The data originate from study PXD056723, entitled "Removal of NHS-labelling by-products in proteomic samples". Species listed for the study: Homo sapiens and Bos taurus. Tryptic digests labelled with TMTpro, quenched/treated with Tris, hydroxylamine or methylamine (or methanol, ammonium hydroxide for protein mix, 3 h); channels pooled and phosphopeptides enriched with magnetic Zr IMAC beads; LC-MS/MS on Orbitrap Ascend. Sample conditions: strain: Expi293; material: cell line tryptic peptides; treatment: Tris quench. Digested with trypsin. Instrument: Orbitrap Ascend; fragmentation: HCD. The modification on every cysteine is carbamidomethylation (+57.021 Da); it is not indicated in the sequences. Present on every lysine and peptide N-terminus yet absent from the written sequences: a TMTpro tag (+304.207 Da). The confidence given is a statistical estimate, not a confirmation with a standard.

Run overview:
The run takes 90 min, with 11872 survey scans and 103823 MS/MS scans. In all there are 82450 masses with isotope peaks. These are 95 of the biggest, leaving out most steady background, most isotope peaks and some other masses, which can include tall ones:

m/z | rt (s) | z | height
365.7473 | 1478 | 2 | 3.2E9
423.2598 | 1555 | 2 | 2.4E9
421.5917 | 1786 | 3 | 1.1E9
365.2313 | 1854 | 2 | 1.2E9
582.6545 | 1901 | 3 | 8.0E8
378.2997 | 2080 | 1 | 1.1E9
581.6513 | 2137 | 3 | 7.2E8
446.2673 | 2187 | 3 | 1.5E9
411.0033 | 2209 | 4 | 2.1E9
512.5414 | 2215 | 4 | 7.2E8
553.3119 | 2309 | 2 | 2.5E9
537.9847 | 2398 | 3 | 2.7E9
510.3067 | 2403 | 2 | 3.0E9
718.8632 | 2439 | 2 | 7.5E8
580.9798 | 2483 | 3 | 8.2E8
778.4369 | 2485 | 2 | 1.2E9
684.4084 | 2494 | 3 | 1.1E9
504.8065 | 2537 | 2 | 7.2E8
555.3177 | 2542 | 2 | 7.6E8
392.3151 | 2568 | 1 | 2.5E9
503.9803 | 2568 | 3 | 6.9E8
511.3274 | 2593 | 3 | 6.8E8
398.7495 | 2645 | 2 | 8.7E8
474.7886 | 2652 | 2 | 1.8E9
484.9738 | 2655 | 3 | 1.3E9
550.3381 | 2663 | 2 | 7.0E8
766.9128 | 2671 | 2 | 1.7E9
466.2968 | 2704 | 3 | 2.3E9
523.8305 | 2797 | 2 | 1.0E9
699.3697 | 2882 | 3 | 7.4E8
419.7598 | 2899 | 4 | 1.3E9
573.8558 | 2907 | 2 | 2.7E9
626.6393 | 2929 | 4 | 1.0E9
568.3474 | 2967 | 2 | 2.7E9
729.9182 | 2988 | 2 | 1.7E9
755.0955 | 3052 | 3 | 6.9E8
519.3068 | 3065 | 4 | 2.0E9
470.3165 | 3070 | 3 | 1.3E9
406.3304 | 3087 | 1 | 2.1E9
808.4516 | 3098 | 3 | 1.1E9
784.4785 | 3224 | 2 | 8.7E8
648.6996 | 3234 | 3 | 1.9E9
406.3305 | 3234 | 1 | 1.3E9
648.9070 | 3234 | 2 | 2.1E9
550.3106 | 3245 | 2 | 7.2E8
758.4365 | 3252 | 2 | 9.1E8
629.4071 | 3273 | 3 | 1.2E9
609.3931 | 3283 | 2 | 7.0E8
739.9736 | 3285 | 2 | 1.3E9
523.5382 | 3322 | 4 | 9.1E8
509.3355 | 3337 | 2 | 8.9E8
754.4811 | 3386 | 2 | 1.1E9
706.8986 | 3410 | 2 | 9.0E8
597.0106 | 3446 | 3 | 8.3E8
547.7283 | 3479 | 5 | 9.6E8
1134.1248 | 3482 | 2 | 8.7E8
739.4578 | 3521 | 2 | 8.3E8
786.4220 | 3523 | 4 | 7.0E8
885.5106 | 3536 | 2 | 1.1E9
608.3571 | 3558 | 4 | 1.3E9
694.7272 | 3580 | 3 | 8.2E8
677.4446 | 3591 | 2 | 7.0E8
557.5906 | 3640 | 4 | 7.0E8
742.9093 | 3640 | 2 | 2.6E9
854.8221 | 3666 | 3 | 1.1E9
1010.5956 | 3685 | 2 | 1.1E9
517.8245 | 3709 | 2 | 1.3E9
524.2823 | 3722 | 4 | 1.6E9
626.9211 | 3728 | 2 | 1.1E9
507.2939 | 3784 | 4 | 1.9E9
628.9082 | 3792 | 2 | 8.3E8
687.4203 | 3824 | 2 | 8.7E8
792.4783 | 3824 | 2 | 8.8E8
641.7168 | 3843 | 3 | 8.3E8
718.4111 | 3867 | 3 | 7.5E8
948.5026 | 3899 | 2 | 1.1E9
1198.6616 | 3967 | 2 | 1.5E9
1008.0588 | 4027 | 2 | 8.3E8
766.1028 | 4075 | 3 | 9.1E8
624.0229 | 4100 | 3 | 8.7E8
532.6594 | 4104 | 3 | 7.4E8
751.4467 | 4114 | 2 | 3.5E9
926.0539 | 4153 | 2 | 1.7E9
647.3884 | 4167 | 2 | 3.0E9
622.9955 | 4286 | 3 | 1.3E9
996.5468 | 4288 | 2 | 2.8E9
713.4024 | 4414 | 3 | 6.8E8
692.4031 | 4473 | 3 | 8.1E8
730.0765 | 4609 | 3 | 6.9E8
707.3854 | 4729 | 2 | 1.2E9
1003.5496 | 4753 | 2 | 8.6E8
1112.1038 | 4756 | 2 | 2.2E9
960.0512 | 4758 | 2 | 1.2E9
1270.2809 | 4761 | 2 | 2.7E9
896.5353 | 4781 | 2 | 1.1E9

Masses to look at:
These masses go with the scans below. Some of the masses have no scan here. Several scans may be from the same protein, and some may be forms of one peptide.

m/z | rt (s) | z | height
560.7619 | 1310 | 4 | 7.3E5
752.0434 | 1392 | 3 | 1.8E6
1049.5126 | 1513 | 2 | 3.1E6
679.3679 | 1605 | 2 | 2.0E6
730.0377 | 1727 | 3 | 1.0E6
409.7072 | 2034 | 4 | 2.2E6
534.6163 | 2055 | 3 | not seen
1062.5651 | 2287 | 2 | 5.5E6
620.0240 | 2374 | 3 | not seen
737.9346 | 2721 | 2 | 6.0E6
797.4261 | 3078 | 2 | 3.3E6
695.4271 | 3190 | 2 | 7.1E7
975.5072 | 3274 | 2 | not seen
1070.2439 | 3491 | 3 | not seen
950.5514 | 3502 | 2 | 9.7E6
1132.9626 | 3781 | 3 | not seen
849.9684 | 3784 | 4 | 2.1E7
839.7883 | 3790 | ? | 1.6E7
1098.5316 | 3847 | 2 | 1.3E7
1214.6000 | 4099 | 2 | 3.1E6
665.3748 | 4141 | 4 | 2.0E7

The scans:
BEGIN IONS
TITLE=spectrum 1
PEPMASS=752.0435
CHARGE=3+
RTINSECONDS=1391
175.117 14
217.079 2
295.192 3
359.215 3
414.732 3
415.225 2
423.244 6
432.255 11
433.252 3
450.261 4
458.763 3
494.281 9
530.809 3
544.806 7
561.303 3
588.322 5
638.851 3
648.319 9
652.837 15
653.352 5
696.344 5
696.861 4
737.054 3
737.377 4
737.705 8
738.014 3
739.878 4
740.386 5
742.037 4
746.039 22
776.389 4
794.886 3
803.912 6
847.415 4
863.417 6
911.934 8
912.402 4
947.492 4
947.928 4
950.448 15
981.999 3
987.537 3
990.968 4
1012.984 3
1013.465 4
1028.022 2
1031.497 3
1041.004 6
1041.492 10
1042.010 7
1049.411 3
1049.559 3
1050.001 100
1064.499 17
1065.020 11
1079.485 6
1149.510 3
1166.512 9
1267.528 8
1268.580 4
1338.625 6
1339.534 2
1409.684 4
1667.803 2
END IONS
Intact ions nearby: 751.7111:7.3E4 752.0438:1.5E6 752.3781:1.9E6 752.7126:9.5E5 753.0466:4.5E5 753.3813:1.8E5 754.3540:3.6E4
Candidate peptides:
* RQQQAATSESSQSEASVR, 99%
Protein: E3 ubiquitin-protein ligase HUWE1 (HUWE1, Q7Z6Z7)
Explained peaks: 175.12 is y1+, 432.26 is y4+, 561.30 is y5+, 648.32 is y6+, 776.39 is y7+, 863.42 is y8+, 950.45 is y9+, 1079.49 is y10+, 1166.51 is y11+, 1338.63 is y13+, 295.19 is b2++, 359.22 is b3++, 423.24 is b4++, 458.76 is b5++, 987.54 is b6+, 494.28 is b6++, 544.81 is b7++, 588.32 is b8++, 652.84 is b9++, 696.34 is b10++, 739.88 is b11++, 803.91 is b12++, 847.42 is b13++, 911.93 is b14++, 990.97 is b16++, 415.23 is y4-NH3+, 1149.51 is y11-NH3+, 414.73 is b4-NH3++, 450.26 is b5-NH3++, 794.89 is b12-H2O++, 1031.50 is b17-H2O++, 746.04 is parent-H2O+++, 217.08 is internal SE, 740.39 is b11++ isotope

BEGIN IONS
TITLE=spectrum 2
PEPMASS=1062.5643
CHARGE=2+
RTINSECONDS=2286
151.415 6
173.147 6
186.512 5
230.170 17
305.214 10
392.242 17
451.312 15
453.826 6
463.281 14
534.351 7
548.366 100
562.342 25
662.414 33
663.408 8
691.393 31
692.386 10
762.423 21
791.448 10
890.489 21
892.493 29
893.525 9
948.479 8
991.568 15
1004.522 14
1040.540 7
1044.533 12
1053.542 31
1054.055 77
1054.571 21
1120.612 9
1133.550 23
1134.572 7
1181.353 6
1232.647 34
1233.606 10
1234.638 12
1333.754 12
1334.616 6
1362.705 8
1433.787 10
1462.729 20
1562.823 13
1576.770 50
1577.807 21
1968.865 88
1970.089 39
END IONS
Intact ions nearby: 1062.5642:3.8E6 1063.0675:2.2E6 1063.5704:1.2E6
Candidate peptides:
* SAVEAQNEVTENPK, 99%
Protein: Leucine-rich repeat flightless-interacting protein 1 (LRRFIP1, Q32MZ4)
Explained peaks: 451.31 is y1+, 548.37 is y2+, 662.41 is y3+, 791.45 is y4+, 892.49 is y5+, 991.57 is y6+, 1120.61 is y7+, 1234.64 is y8+, 1362.71 is y9+, 1562.82 is y11+, 392.24 is b1+, 463.28 is b2+, 562.34 is b3+, 691.39 is b4+, 762.42 is b5+, 890.49 is b6+, 1004.52 is b7+, 1133.55 is b8+, 1232.65 is b9+, 1462.73 is b11+, 1576.77 is b12+, 534.35 is a3+, 1053.54 is parent-H2O++, 1054.06 is parent-NH3++, 305.21 is tag ion

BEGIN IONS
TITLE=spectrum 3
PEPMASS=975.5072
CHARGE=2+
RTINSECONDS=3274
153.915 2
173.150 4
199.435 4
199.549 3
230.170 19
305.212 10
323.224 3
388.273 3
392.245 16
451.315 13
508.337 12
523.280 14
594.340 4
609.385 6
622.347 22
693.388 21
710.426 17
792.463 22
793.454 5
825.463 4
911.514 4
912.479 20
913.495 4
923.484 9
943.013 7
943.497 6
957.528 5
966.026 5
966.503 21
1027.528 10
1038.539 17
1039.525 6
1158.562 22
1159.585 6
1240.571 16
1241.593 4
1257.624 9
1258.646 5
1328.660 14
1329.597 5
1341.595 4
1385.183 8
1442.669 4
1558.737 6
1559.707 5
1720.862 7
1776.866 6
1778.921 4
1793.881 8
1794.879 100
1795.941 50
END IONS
Candidate peptides:
* SMVAVMDSDTTGK, 99%
Protein: Calpain small subunit 1 (CAPNS1, P04632)
Explained peaks: 451.32 is y1+, 508.34 is y2+, 609.39 is y3+, 710.43 is y4+, 825.46 is y5+, 912.48 is y6+, 1027.53 is y7+, 1158.56 is y8+, 1257.62 is y9+, 1328.66 is y10+, 1558.74 is y12+, 392.25 is b1+, 523.28 is b2+, 622.35 is b3+, 693.39 is b4+, 792.46 is b5+, 923.48 is b6+, 1038.54 is b7+, 1240.57 is b9+, 1442.67 is b11+, 966.50 is parent-H2O++, 305.21 is tag ion

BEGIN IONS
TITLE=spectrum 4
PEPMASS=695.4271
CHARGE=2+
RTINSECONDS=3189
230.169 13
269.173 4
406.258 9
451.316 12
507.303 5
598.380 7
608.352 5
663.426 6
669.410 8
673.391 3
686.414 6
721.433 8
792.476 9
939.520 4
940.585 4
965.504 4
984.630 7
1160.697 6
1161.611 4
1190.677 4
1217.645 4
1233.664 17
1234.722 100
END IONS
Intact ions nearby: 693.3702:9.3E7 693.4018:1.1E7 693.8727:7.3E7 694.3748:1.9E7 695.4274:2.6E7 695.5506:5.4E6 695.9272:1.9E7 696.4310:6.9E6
Candidate peptides:
* TTTLAFK, 99%
Protein: Proteasome subunit beta type-5 (PSMB5, P28074) (or a close relative)
Explained peaks: 451.32 is y1+, 598.38 is y2+, 669.41 is y3+, 406.26 is b1+, 507.30 is b2+, 608.35 is b3+, 721.43 is b4+, 792.48 is b5+, 686.41 is parent-H2O++

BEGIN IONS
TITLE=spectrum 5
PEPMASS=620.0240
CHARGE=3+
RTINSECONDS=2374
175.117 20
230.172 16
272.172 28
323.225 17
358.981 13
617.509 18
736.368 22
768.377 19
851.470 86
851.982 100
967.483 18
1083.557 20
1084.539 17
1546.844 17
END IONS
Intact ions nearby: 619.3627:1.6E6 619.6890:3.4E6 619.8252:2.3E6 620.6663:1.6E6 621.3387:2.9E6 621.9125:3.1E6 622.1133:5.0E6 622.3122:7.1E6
Candidate peptides: unassigned

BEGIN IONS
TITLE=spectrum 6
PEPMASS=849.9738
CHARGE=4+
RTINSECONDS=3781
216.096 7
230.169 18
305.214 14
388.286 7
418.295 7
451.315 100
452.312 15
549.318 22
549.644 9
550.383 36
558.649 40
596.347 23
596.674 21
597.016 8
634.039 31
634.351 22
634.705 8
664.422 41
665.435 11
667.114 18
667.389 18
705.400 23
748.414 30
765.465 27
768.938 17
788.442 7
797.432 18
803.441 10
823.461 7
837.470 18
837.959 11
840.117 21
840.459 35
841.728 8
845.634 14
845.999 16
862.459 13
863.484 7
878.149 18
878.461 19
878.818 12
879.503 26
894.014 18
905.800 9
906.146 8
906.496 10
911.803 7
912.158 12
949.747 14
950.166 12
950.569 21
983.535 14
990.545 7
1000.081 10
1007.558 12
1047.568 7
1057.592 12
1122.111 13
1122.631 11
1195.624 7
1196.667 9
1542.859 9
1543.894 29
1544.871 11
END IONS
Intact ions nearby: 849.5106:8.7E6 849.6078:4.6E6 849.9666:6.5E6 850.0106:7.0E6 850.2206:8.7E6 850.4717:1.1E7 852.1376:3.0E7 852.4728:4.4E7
Candidate peptides:
* LGIQTDDKGHIIVDEFQNTNVK, 99%
Protein: Glutathione reductase, mitochondrial (GSR, P00390)
Explained peaks: 451.32 is y1+, 550.38 is y2+, 664.42 is y3+, 765.47 is y4+, 879.50 is y5+, 1007.56 is y6+, 862.46 is y12++, 418.30 is b1+, 1047.57 is b7+, 768.94 is b9++, 837.47 is b10++, 558.65 is b10+++, 894.01 is b11++, 596.35 is b11+++, 950.57 is b12++, 634.04 is b12+++, 1000.08 is b13++, 1057.59 is b14++, 705.40 is b14+++, 1122.11 is b15++, 748.41 is b15+++, 797.43 is b16+++, 840.12 is b17+++, 878.15 is b18+++, 911.80 is b19+++, 990.55 is y6-NH3+, 216.10 is internal NT, 305.21 is tag ion

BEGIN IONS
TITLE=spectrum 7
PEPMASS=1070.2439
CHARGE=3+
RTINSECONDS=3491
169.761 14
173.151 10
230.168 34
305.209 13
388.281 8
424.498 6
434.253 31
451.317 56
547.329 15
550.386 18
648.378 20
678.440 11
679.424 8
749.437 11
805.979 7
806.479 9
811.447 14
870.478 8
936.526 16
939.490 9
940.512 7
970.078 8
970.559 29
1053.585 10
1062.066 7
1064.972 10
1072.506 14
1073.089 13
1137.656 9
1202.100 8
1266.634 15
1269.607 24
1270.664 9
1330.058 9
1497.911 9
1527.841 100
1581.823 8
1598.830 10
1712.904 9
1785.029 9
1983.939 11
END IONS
Candidate peptides:
* ELTYQNTDLSEIKEEEQVK, 99%
Protein: Leucine-rich repeat flightless-interacting protein 1 (LRRFIP1, Q32MZ4)
Explained peaks: 451.32 is y1+, 550.39 is y2+, 678.44 is y3+, 936.53 is y5+, 749.44 is y7++, 805.98 is y8++, 970.56 is y11++, 434.25 is b1+, 547.33 is b2+, 648.38 is b3+, 811.45 is b4+, 939.49 is b5+, 1269.61 is b8+, 806.48 is y8++ isotope

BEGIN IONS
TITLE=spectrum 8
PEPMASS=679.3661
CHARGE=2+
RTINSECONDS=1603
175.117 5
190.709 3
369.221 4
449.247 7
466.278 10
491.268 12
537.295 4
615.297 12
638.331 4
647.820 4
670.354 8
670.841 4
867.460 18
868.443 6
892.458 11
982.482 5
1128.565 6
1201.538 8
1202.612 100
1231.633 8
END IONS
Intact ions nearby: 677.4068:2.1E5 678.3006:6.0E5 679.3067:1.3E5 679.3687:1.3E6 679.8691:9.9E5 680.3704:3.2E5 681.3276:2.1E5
Candidate peptides:
* ADGTATAPPPR, 99%
Protein: E3 ubiquitin-protein ligase HUWE1 (HUWE1, Q7Z6Z7)
Explained peaks: 175.12 is y1+, 369.22 is y3+, 466.28 is y4+, 867.46 is y9+, 982.48 is y10+, 491.27 is b2+, 892.46 is b7+, 449.25 is y4-NH3+, 670.35 is parent-H2O++

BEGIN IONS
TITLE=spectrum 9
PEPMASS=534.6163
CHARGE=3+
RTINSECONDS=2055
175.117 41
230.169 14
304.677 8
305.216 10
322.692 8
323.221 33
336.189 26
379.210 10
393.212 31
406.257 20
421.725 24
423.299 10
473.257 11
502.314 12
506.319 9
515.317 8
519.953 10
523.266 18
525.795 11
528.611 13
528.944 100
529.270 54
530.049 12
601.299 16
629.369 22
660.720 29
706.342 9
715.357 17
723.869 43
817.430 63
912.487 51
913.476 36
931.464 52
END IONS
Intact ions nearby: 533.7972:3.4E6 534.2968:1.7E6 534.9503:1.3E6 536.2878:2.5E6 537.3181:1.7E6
Candidate peptides:
* TQHNGMNNIIR, 99%
Protein: E3 ubiquitin-protein ligase HUWE1 (HUWE1, Q7Z6Z7)
Explained peaks: 175.12 is y1+, 515.32 is y4+, 629.37 is y5+, 817.43 is y7+, 931.46 is y8+, 406.26 is b1+, 336.19 is b3++, 393.21 is b4++, 421.73 is b5++, 601.30 is b8++, 506.32 is a2+, 528.61 is parent-H2O+++, 528.94 is parent-NH3+++

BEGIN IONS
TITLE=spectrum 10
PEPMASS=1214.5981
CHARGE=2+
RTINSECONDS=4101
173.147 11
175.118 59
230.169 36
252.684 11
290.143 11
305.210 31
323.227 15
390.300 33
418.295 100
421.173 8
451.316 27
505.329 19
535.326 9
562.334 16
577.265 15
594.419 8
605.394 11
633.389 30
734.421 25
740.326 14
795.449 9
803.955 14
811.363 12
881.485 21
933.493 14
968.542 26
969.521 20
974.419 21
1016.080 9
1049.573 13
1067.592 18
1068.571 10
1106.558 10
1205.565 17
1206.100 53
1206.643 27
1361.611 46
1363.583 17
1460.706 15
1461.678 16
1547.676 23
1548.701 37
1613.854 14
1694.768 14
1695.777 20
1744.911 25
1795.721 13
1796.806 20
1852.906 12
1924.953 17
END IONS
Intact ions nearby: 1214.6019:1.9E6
Candidate peptides:
* ISGATFSVGSGSVYAYGVMDR, 99%
Protein: Proteasome subunit beta type-5 (PSMB5, P28074)
Explained peaks: 175.12 is y1+, 290.14 is y2+, 577.27 is y5+, 740.33 is y6+, 811.36 is y7+, 974.42 is y8+, 1361.61 is y13+, 1460.71 is y14+, 1547.68 is y15+, 1694.77 is y16+, 418.30 is b1+, 505.33 is b2+, 633.39 is b4+, 734.42 is b5+, 881.49 is b6+, 968.54 is b7+, 1067.59 is b8+, 1049.57 is b8-H2O+, 390.30 is a1+, 1206.10 is parent-NH3++, 305.21 is tag ion, 1695.78 is y16+ isotope

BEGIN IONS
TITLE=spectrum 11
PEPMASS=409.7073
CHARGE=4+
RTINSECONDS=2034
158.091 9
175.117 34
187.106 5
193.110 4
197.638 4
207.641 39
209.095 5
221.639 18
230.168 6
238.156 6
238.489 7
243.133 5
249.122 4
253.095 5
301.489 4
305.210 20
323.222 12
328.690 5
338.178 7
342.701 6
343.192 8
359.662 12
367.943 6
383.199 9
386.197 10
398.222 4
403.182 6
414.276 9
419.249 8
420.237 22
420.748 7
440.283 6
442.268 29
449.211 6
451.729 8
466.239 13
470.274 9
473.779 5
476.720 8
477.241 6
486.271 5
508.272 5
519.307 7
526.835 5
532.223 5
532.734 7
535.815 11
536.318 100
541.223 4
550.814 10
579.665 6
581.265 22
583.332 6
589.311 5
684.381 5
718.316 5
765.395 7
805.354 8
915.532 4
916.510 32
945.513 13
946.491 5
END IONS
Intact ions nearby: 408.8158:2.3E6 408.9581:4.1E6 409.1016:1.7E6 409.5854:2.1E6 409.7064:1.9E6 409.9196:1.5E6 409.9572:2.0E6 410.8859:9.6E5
Candidate peptides:
* HLEFSHDQYR, 99%
Protein: N-acetylneuraminate-9-phosphate synthase (NANS, Q9NR45)
Explained peaks: 175.12 is y1+, 338.18 is y2+, 466.24 is y3+, 581.27 is y4+, 718.32 is y5+, 359.66 is y5++, 805.35 is y6+, 403.18 is y6++, 476.72 is y7++, 442.27 is b1+, 221.64 is b1++, 342.70 is b3++, 158.09 is y1-NH3+, 449.21 is y3-NH3+, 532.22 is y8-H2O++, 532.73 is y8-NH3++, 414.28 is a1+, 305.21 is tag ion

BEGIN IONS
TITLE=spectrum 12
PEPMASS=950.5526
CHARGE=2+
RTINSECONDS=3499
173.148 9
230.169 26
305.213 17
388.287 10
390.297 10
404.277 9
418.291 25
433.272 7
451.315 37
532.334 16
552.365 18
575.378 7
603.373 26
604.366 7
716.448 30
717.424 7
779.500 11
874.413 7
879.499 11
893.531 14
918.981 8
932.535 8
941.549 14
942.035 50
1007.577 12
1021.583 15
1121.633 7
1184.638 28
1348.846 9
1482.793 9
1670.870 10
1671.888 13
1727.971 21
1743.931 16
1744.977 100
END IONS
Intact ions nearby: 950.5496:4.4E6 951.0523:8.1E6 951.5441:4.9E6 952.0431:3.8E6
Candidate peptides:
* LNAIYQNNLTK, 99%
Protein: Glutathione reductase, mitochondrial (GSR, P00390)
Explained peaks: 451.32 is y1+, 552.37 is y2+, 779.50 is y4+, 893.53 is y5+, 1021.58 is y6+, 1184.64 is y7+, 1482.79 is y10+, 418.29 is b1+, 532.33 is b2+, 603.37 is b3+, 716.45 is b4+, 1007.58 is b6+, 1121.63 is b7+, 390.30 is a1+, 575.38 is a3+, 941.55 is parent-H2O++, 942.04 is parent-NH3++, 305.21 is tag ion

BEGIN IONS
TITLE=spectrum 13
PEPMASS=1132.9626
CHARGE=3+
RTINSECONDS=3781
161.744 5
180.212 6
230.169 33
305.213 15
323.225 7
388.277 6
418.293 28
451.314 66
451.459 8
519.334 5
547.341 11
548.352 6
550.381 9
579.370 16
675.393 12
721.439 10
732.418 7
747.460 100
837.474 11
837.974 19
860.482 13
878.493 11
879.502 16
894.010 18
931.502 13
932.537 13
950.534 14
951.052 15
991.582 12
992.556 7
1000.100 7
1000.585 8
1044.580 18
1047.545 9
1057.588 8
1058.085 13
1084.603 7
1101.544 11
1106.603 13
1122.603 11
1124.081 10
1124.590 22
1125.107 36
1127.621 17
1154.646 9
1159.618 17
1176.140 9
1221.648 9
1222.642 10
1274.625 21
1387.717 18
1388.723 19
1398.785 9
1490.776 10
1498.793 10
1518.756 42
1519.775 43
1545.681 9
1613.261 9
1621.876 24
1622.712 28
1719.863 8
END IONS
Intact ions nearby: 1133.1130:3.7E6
Same neutral mass as scan 6, in a different charge state and at about the same time. The peaks in common include that scan's b7+, b10++, b11++, b13++, b14++, y1+, y2+ and y5+.
Candidate peptides:
* LGIQTDDKGHIIVDEFQNTNVK, 90%
Protein: Glutathione reductase, mitochondrial (GSR, P00390)
Explained peaks: 451.31 is y1+, 550.38 is y2+, 879.50 is y5+, 1154.65 is y7+, 418.29 is b1+, 932.54 is b6+, 1047.55 is b7+, 837.47 is b10++, 894.01 is b11++, 1000.10 is b13++, 1057.59 is b14++, 747.46 is y4-H2O+, 950.53 is y14-H2O++, 991.58 is b13-NH3++, 305.21 is tag ion, 837.97 is b10++ isotope, 1058.09 is b14++ isotope
Likely also present: LEQGQAIDDLMPAQK [z=2] - 579.37 is y2+, 675.39 is b3+, 732.42 is b4+, 931.50 is b6+, 1106.60 is y7+, 1159.62 is b8+, 1387.72 is b10+, 1518.76 is b11+

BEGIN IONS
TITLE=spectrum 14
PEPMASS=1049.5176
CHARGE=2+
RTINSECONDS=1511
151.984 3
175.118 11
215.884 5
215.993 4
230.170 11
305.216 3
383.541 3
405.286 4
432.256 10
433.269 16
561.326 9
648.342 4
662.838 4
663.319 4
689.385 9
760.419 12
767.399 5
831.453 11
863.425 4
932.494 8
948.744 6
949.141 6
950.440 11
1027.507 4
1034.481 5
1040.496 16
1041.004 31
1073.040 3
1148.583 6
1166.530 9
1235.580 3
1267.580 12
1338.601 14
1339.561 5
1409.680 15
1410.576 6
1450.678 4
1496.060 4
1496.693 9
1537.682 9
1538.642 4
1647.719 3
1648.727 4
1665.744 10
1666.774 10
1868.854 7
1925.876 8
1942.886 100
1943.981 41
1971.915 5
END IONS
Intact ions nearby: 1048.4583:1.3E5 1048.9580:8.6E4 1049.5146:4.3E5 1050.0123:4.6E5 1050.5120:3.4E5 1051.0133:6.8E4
Against scan 1, the neutral mass is about 156.09 Da lighter. Shared peaks include that scan's y1+, y4+, y8+, y9+, y11+ and y13+. Shifted by that mass: scan 1's b6+ to 831.45 (b5+ here).
Candidate peptides:
* QQQAATSESSQSEASVR, 99%
Protein: E3 ubiquitin-protein ligase HUWE1 (HUWE1, Q7Z6Z7)
Explained peaks: 175.12 is y1+, 432.26 is y4+, 648.34 is y6+, 863.43 is y8+, 950.44 is y9+, 1166.53 is y11+, 1267.58 is y12+, 1338.60 is y13+, 1537.68 is y15+, 1665.74 is y16+, 433.27 is b1+, 561.33 is b2+, 689.39 is b3+, 760.42 is b4+, 831.45 is b5+, 932.49 is b6+, 1148.58 is b8+, 1450.68 is b11+, 1666.77 is b13+, 1647.72 is y16-H2O+, 1648.73 is y16-NH3+, 1040.50 is parent-H2O++, 1041.00 is parent-NH3++

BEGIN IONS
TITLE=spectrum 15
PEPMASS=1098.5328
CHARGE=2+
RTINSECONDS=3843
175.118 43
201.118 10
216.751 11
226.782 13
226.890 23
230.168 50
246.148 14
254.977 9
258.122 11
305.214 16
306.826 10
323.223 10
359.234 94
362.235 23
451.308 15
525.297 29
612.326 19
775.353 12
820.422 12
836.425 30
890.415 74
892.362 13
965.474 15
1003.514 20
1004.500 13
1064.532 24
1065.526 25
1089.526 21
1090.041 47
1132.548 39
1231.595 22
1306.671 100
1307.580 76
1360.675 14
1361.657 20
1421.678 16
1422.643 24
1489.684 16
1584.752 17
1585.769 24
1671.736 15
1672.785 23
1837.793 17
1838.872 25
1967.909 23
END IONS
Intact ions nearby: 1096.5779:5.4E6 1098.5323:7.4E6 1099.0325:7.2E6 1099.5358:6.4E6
Candidate peptides:
* GYSYDLEVEQAYDLAR, 99%
Protein: Proteasome subunit beta type-5 (PSMB5, P28074)
Explained peaks: 175.12 is y1+, 359.23 is y3+, 836.43 is y7+, 965.47 is y8+, 1064.53 is y9+, 1306.67 is y11+, 1421.68 is y12+, 1584.75 is y13+, 362.24 is b1+, 525.30 is b2+, 612.33 is b3+, 890.42 is b5+, 1003.51 is b6+, 1132.55 is b7+, 1231.60 is b8+, 1360.68 is b9+, 1089.53 is parent-H2O++, 1090.04 is parent-NH3++, 305.21 is tag ion, 1065.53 is y9+ isotope, 1585.77 is y13+ isotope

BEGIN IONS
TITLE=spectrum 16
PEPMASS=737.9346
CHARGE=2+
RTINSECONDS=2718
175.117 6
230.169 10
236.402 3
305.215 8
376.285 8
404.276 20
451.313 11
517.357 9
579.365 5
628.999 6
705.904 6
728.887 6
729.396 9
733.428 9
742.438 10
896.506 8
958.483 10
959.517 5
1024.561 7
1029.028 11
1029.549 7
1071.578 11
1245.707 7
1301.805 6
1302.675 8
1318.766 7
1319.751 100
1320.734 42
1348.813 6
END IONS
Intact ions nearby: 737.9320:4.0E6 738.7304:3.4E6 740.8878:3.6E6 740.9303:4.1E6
Candidate peptides:
* VISEYQK, 75%
* another sequence or form, 25%
Protein: N-acetylneuraminate-9-phosphate synthase (NANS, Q9NR45), if the peptide is right
Explained peaks: 451.31 is y1+, 579.37 is y2+, 742.44 is y3+, 1071.58 is y6+, 404.28 is b1+, 517.36 is b2+, 733.43 is b4+, 1024.56 is b6+, 376.29 is a1+

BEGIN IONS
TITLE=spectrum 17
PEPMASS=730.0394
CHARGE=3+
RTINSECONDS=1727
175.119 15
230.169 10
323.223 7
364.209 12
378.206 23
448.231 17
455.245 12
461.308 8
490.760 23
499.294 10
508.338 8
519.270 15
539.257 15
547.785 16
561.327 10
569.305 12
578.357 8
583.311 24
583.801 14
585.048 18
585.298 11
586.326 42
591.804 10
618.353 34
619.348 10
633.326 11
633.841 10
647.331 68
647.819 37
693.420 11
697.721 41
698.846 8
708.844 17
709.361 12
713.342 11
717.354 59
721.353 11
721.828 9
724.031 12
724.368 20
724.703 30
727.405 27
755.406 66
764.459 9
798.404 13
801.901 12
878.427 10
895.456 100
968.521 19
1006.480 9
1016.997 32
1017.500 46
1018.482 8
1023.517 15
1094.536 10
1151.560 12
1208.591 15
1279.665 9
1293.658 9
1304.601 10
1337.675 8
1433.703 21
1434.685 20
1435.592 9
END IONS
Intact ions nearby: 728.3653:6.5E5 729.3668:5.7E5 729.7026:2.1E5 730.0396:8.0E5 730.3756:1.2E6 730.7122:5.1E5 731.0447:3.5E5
Candidate peptides:
* GAGAGHPGAGGAQPPDSPAGVR, 99%
Protein: Beta-1-syntrophin (SNTB1, Q13884)
Explained peaks: 175.12 is y1+, 499.29 is y5+, 586.33 is y6+, 798.40 is y8+, 895.46 is y9+, 448.23 is y9++, 1023.52 is y10+, 1151.56 is y12+, 1208.59 is y13+, 1433.70 is y16+, 717.35 is y16++, 878.43 is y20++, 561.33 is b4+, 618.35 is b5+, 755.41 is b6+, 378.21 is b6++, 455.25 is b8++, 490.76 is b9++, 519.27 is b10++, 547.79 is b11++, 1293.66 is b13+, 647.33 is b13++, 801.90 is b16++, 569.31 is y6-NH3+, 1006.48 is y10-NH3+, 539.26 is y11-NH3++, 708.84 is y16-NH3++, 724.03 is parent-H2O+++, 724.37 is parent-NH3+++, 724.70 is parent-NH3+++ isotope

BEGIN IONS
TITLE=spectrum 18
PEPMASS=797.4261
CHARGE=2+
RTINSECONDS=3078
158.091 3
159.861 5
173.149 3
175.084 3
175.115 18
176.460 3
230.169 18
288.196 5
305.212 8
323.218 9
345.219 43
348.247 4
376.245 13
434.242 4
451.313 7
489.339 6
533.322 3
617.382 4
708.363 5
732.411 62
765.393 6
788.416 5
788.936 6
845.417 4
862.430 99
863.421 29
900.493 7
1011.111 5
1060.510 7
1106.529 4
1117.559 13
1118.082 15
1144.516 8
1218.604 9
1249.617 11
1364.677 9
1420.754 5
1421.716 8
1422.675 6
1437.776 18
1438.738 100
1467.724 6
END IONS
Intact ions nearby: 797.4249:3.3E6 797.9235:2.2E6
Candidate peptides:
* AIQDPAFSDGIR, 99%
Protein: E3 ubiquitin-protein ligase HUWE1 (HUWE1, Q7Z6Z7)
Explained peaks: 175.12 is y1+, 288.20 is y2+, 345.22 is y3+, 862.43 is y8+, 1218.60 is y11+, 376.25 is b1+, 617.38 is b3+, 732.41 is b4+, 900.49 is b6+, 1249.62 is b9+, 158.09 is y1-NH3+, 1117.56 is b8-NH3+, 348.25 is a1+, 788.42 is parent-H2O++

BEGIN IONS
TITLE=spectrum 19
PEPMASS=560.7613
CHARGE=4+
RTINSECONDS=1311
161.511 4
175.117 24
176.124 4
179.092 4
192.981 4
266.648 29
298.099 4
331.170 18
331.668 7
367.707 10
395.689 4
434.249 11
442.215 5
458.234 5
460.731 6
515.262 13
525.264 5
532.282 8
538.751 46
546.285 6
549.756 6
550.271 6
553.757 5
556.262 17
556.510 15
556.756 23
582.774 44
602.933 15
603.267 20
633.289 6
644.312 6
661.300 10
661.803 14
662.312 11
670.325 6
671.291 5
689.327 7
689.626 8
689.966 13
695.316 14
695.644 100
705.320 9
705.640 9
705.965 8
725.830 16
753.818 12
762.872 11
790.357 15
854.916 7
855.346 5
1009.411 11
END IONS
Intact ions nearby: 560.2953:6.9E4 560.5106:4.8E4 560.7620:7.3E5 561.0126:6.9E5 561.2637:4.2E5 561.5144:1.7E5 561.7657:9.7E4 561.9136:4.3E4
Candidate peptides:
* EGSRGEEDTGQEEGGSRR, 99%
Protein: E3 ubiquitin-protein ligase HUWE1 (HUWE1, Q7Z6Z7)
Explained peaks: 175.12 is y1+, 532.28 is y5+, 266.65 is y5++, 331.17 is y6++, 395.69 is y7++, 538.75 is y10++, 753.82 is y14++, 602.93 is y17+++, 434.25 is b1+, 367.71 is b4++, 460.73 is b6++, 525.26 is b7++, 582.77 is b8++, 633.29 is b9++, 661.80 is b10++, 725.83 is b11++, 790.36 is b12++, 689.33 is b17+++, 458.23 is y4-NH3+, 515.26 is y5-NH3+, 644.31 is y6-NH3+, 556.26 is parent-H2O++++, 556.51 is parent-NH3++++, 556.76 is parent-NH3++++ isotope, 603.27 is y17+++ isotope

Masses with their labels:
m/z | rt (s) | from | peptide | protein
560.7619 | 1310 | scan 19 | EGSRGEEDTGQEEGGSRR | HUWE1
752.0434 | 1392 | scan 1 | RQQQAATSESSQSEASVR | HUWE1
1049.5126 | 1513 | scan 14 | QQQAATSESSQSEASVR | HUWE1
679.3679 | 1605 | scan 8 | ADGTATAPPPR | HUWE1
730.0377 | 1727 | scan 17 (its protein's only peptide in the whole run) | GAGAGHPGAGGAQPPDSPAGVR | SNTB1 (rests on one peptide)
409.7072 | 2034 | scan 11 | HLEFSHDQYR | NANS
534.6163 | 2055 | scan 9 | TQHNGMNNIIR | HUWE1
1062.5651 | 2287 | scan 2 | SAVEAQNEVTENPK | LRRFIP1
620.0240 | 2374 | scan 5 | no label | -
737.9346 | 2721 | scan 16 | VISEYQK (uncertain) | NANS, if the peptide is right
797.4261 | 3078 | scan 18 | AIQDPAFSDGIR | HUWE1
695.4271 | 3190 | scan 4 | TTTLAFK | PSMB5 (or a close relative)
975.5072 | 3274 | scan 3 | SMVAVMDSDTTGK | CAPNS1
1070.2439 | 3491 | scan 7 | ELTYQNTDLSEIKEEEQVK | LRRFIP1
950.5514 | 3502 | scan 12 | LNAIYQNNLTK | GSR
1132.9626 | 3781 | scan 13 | LGIQTDDKGHIIVDEFQNTNVK | GSR
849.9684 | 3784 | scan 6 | LGIQTDDKGHIIVDEFQNTNVK | GSR
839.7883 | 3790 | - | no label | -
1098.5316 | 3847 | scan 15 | GYSYDLEVEQAYDLAR | PSMB5
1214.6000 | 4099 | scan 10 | ISGATFSVGSGSVYAYGVMDR | PSMB5
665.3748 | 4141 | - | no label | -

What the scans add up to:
- Scans 1, 8, 9, 14, 18 and 19: 6 peptides of E3 ubiquitin-protein ligase HUWE1 (HUWE1, Q7Z6Z7). These scans cover residues 518-529, 707-717, 1296-1313, 2204-2214 and 3787-3804 of its 4374 residues.
- Scans 2 and 7: 2 peptides of Leucine-rich repeat flightless-interacting protein 1 (LRRFIP1, Q32MZ4). These scans cover residues 594-612 and 618-631 of its 808 residues.
- Scans 4, 10 and 15: 3 peptides of Proteasome subunit beta type-5 (PSMB5, P28074). These scans cover residues 60-66 and 180-216 of its 263 residues. 1 of the peptides could also come from a close relative.
- Scans 6, 12 and 13: 2 peptides of Glutathione reductase, mitochondrial (GSR, P00390). These scans cover residues 154-164 and 347-368 of its 522 residues.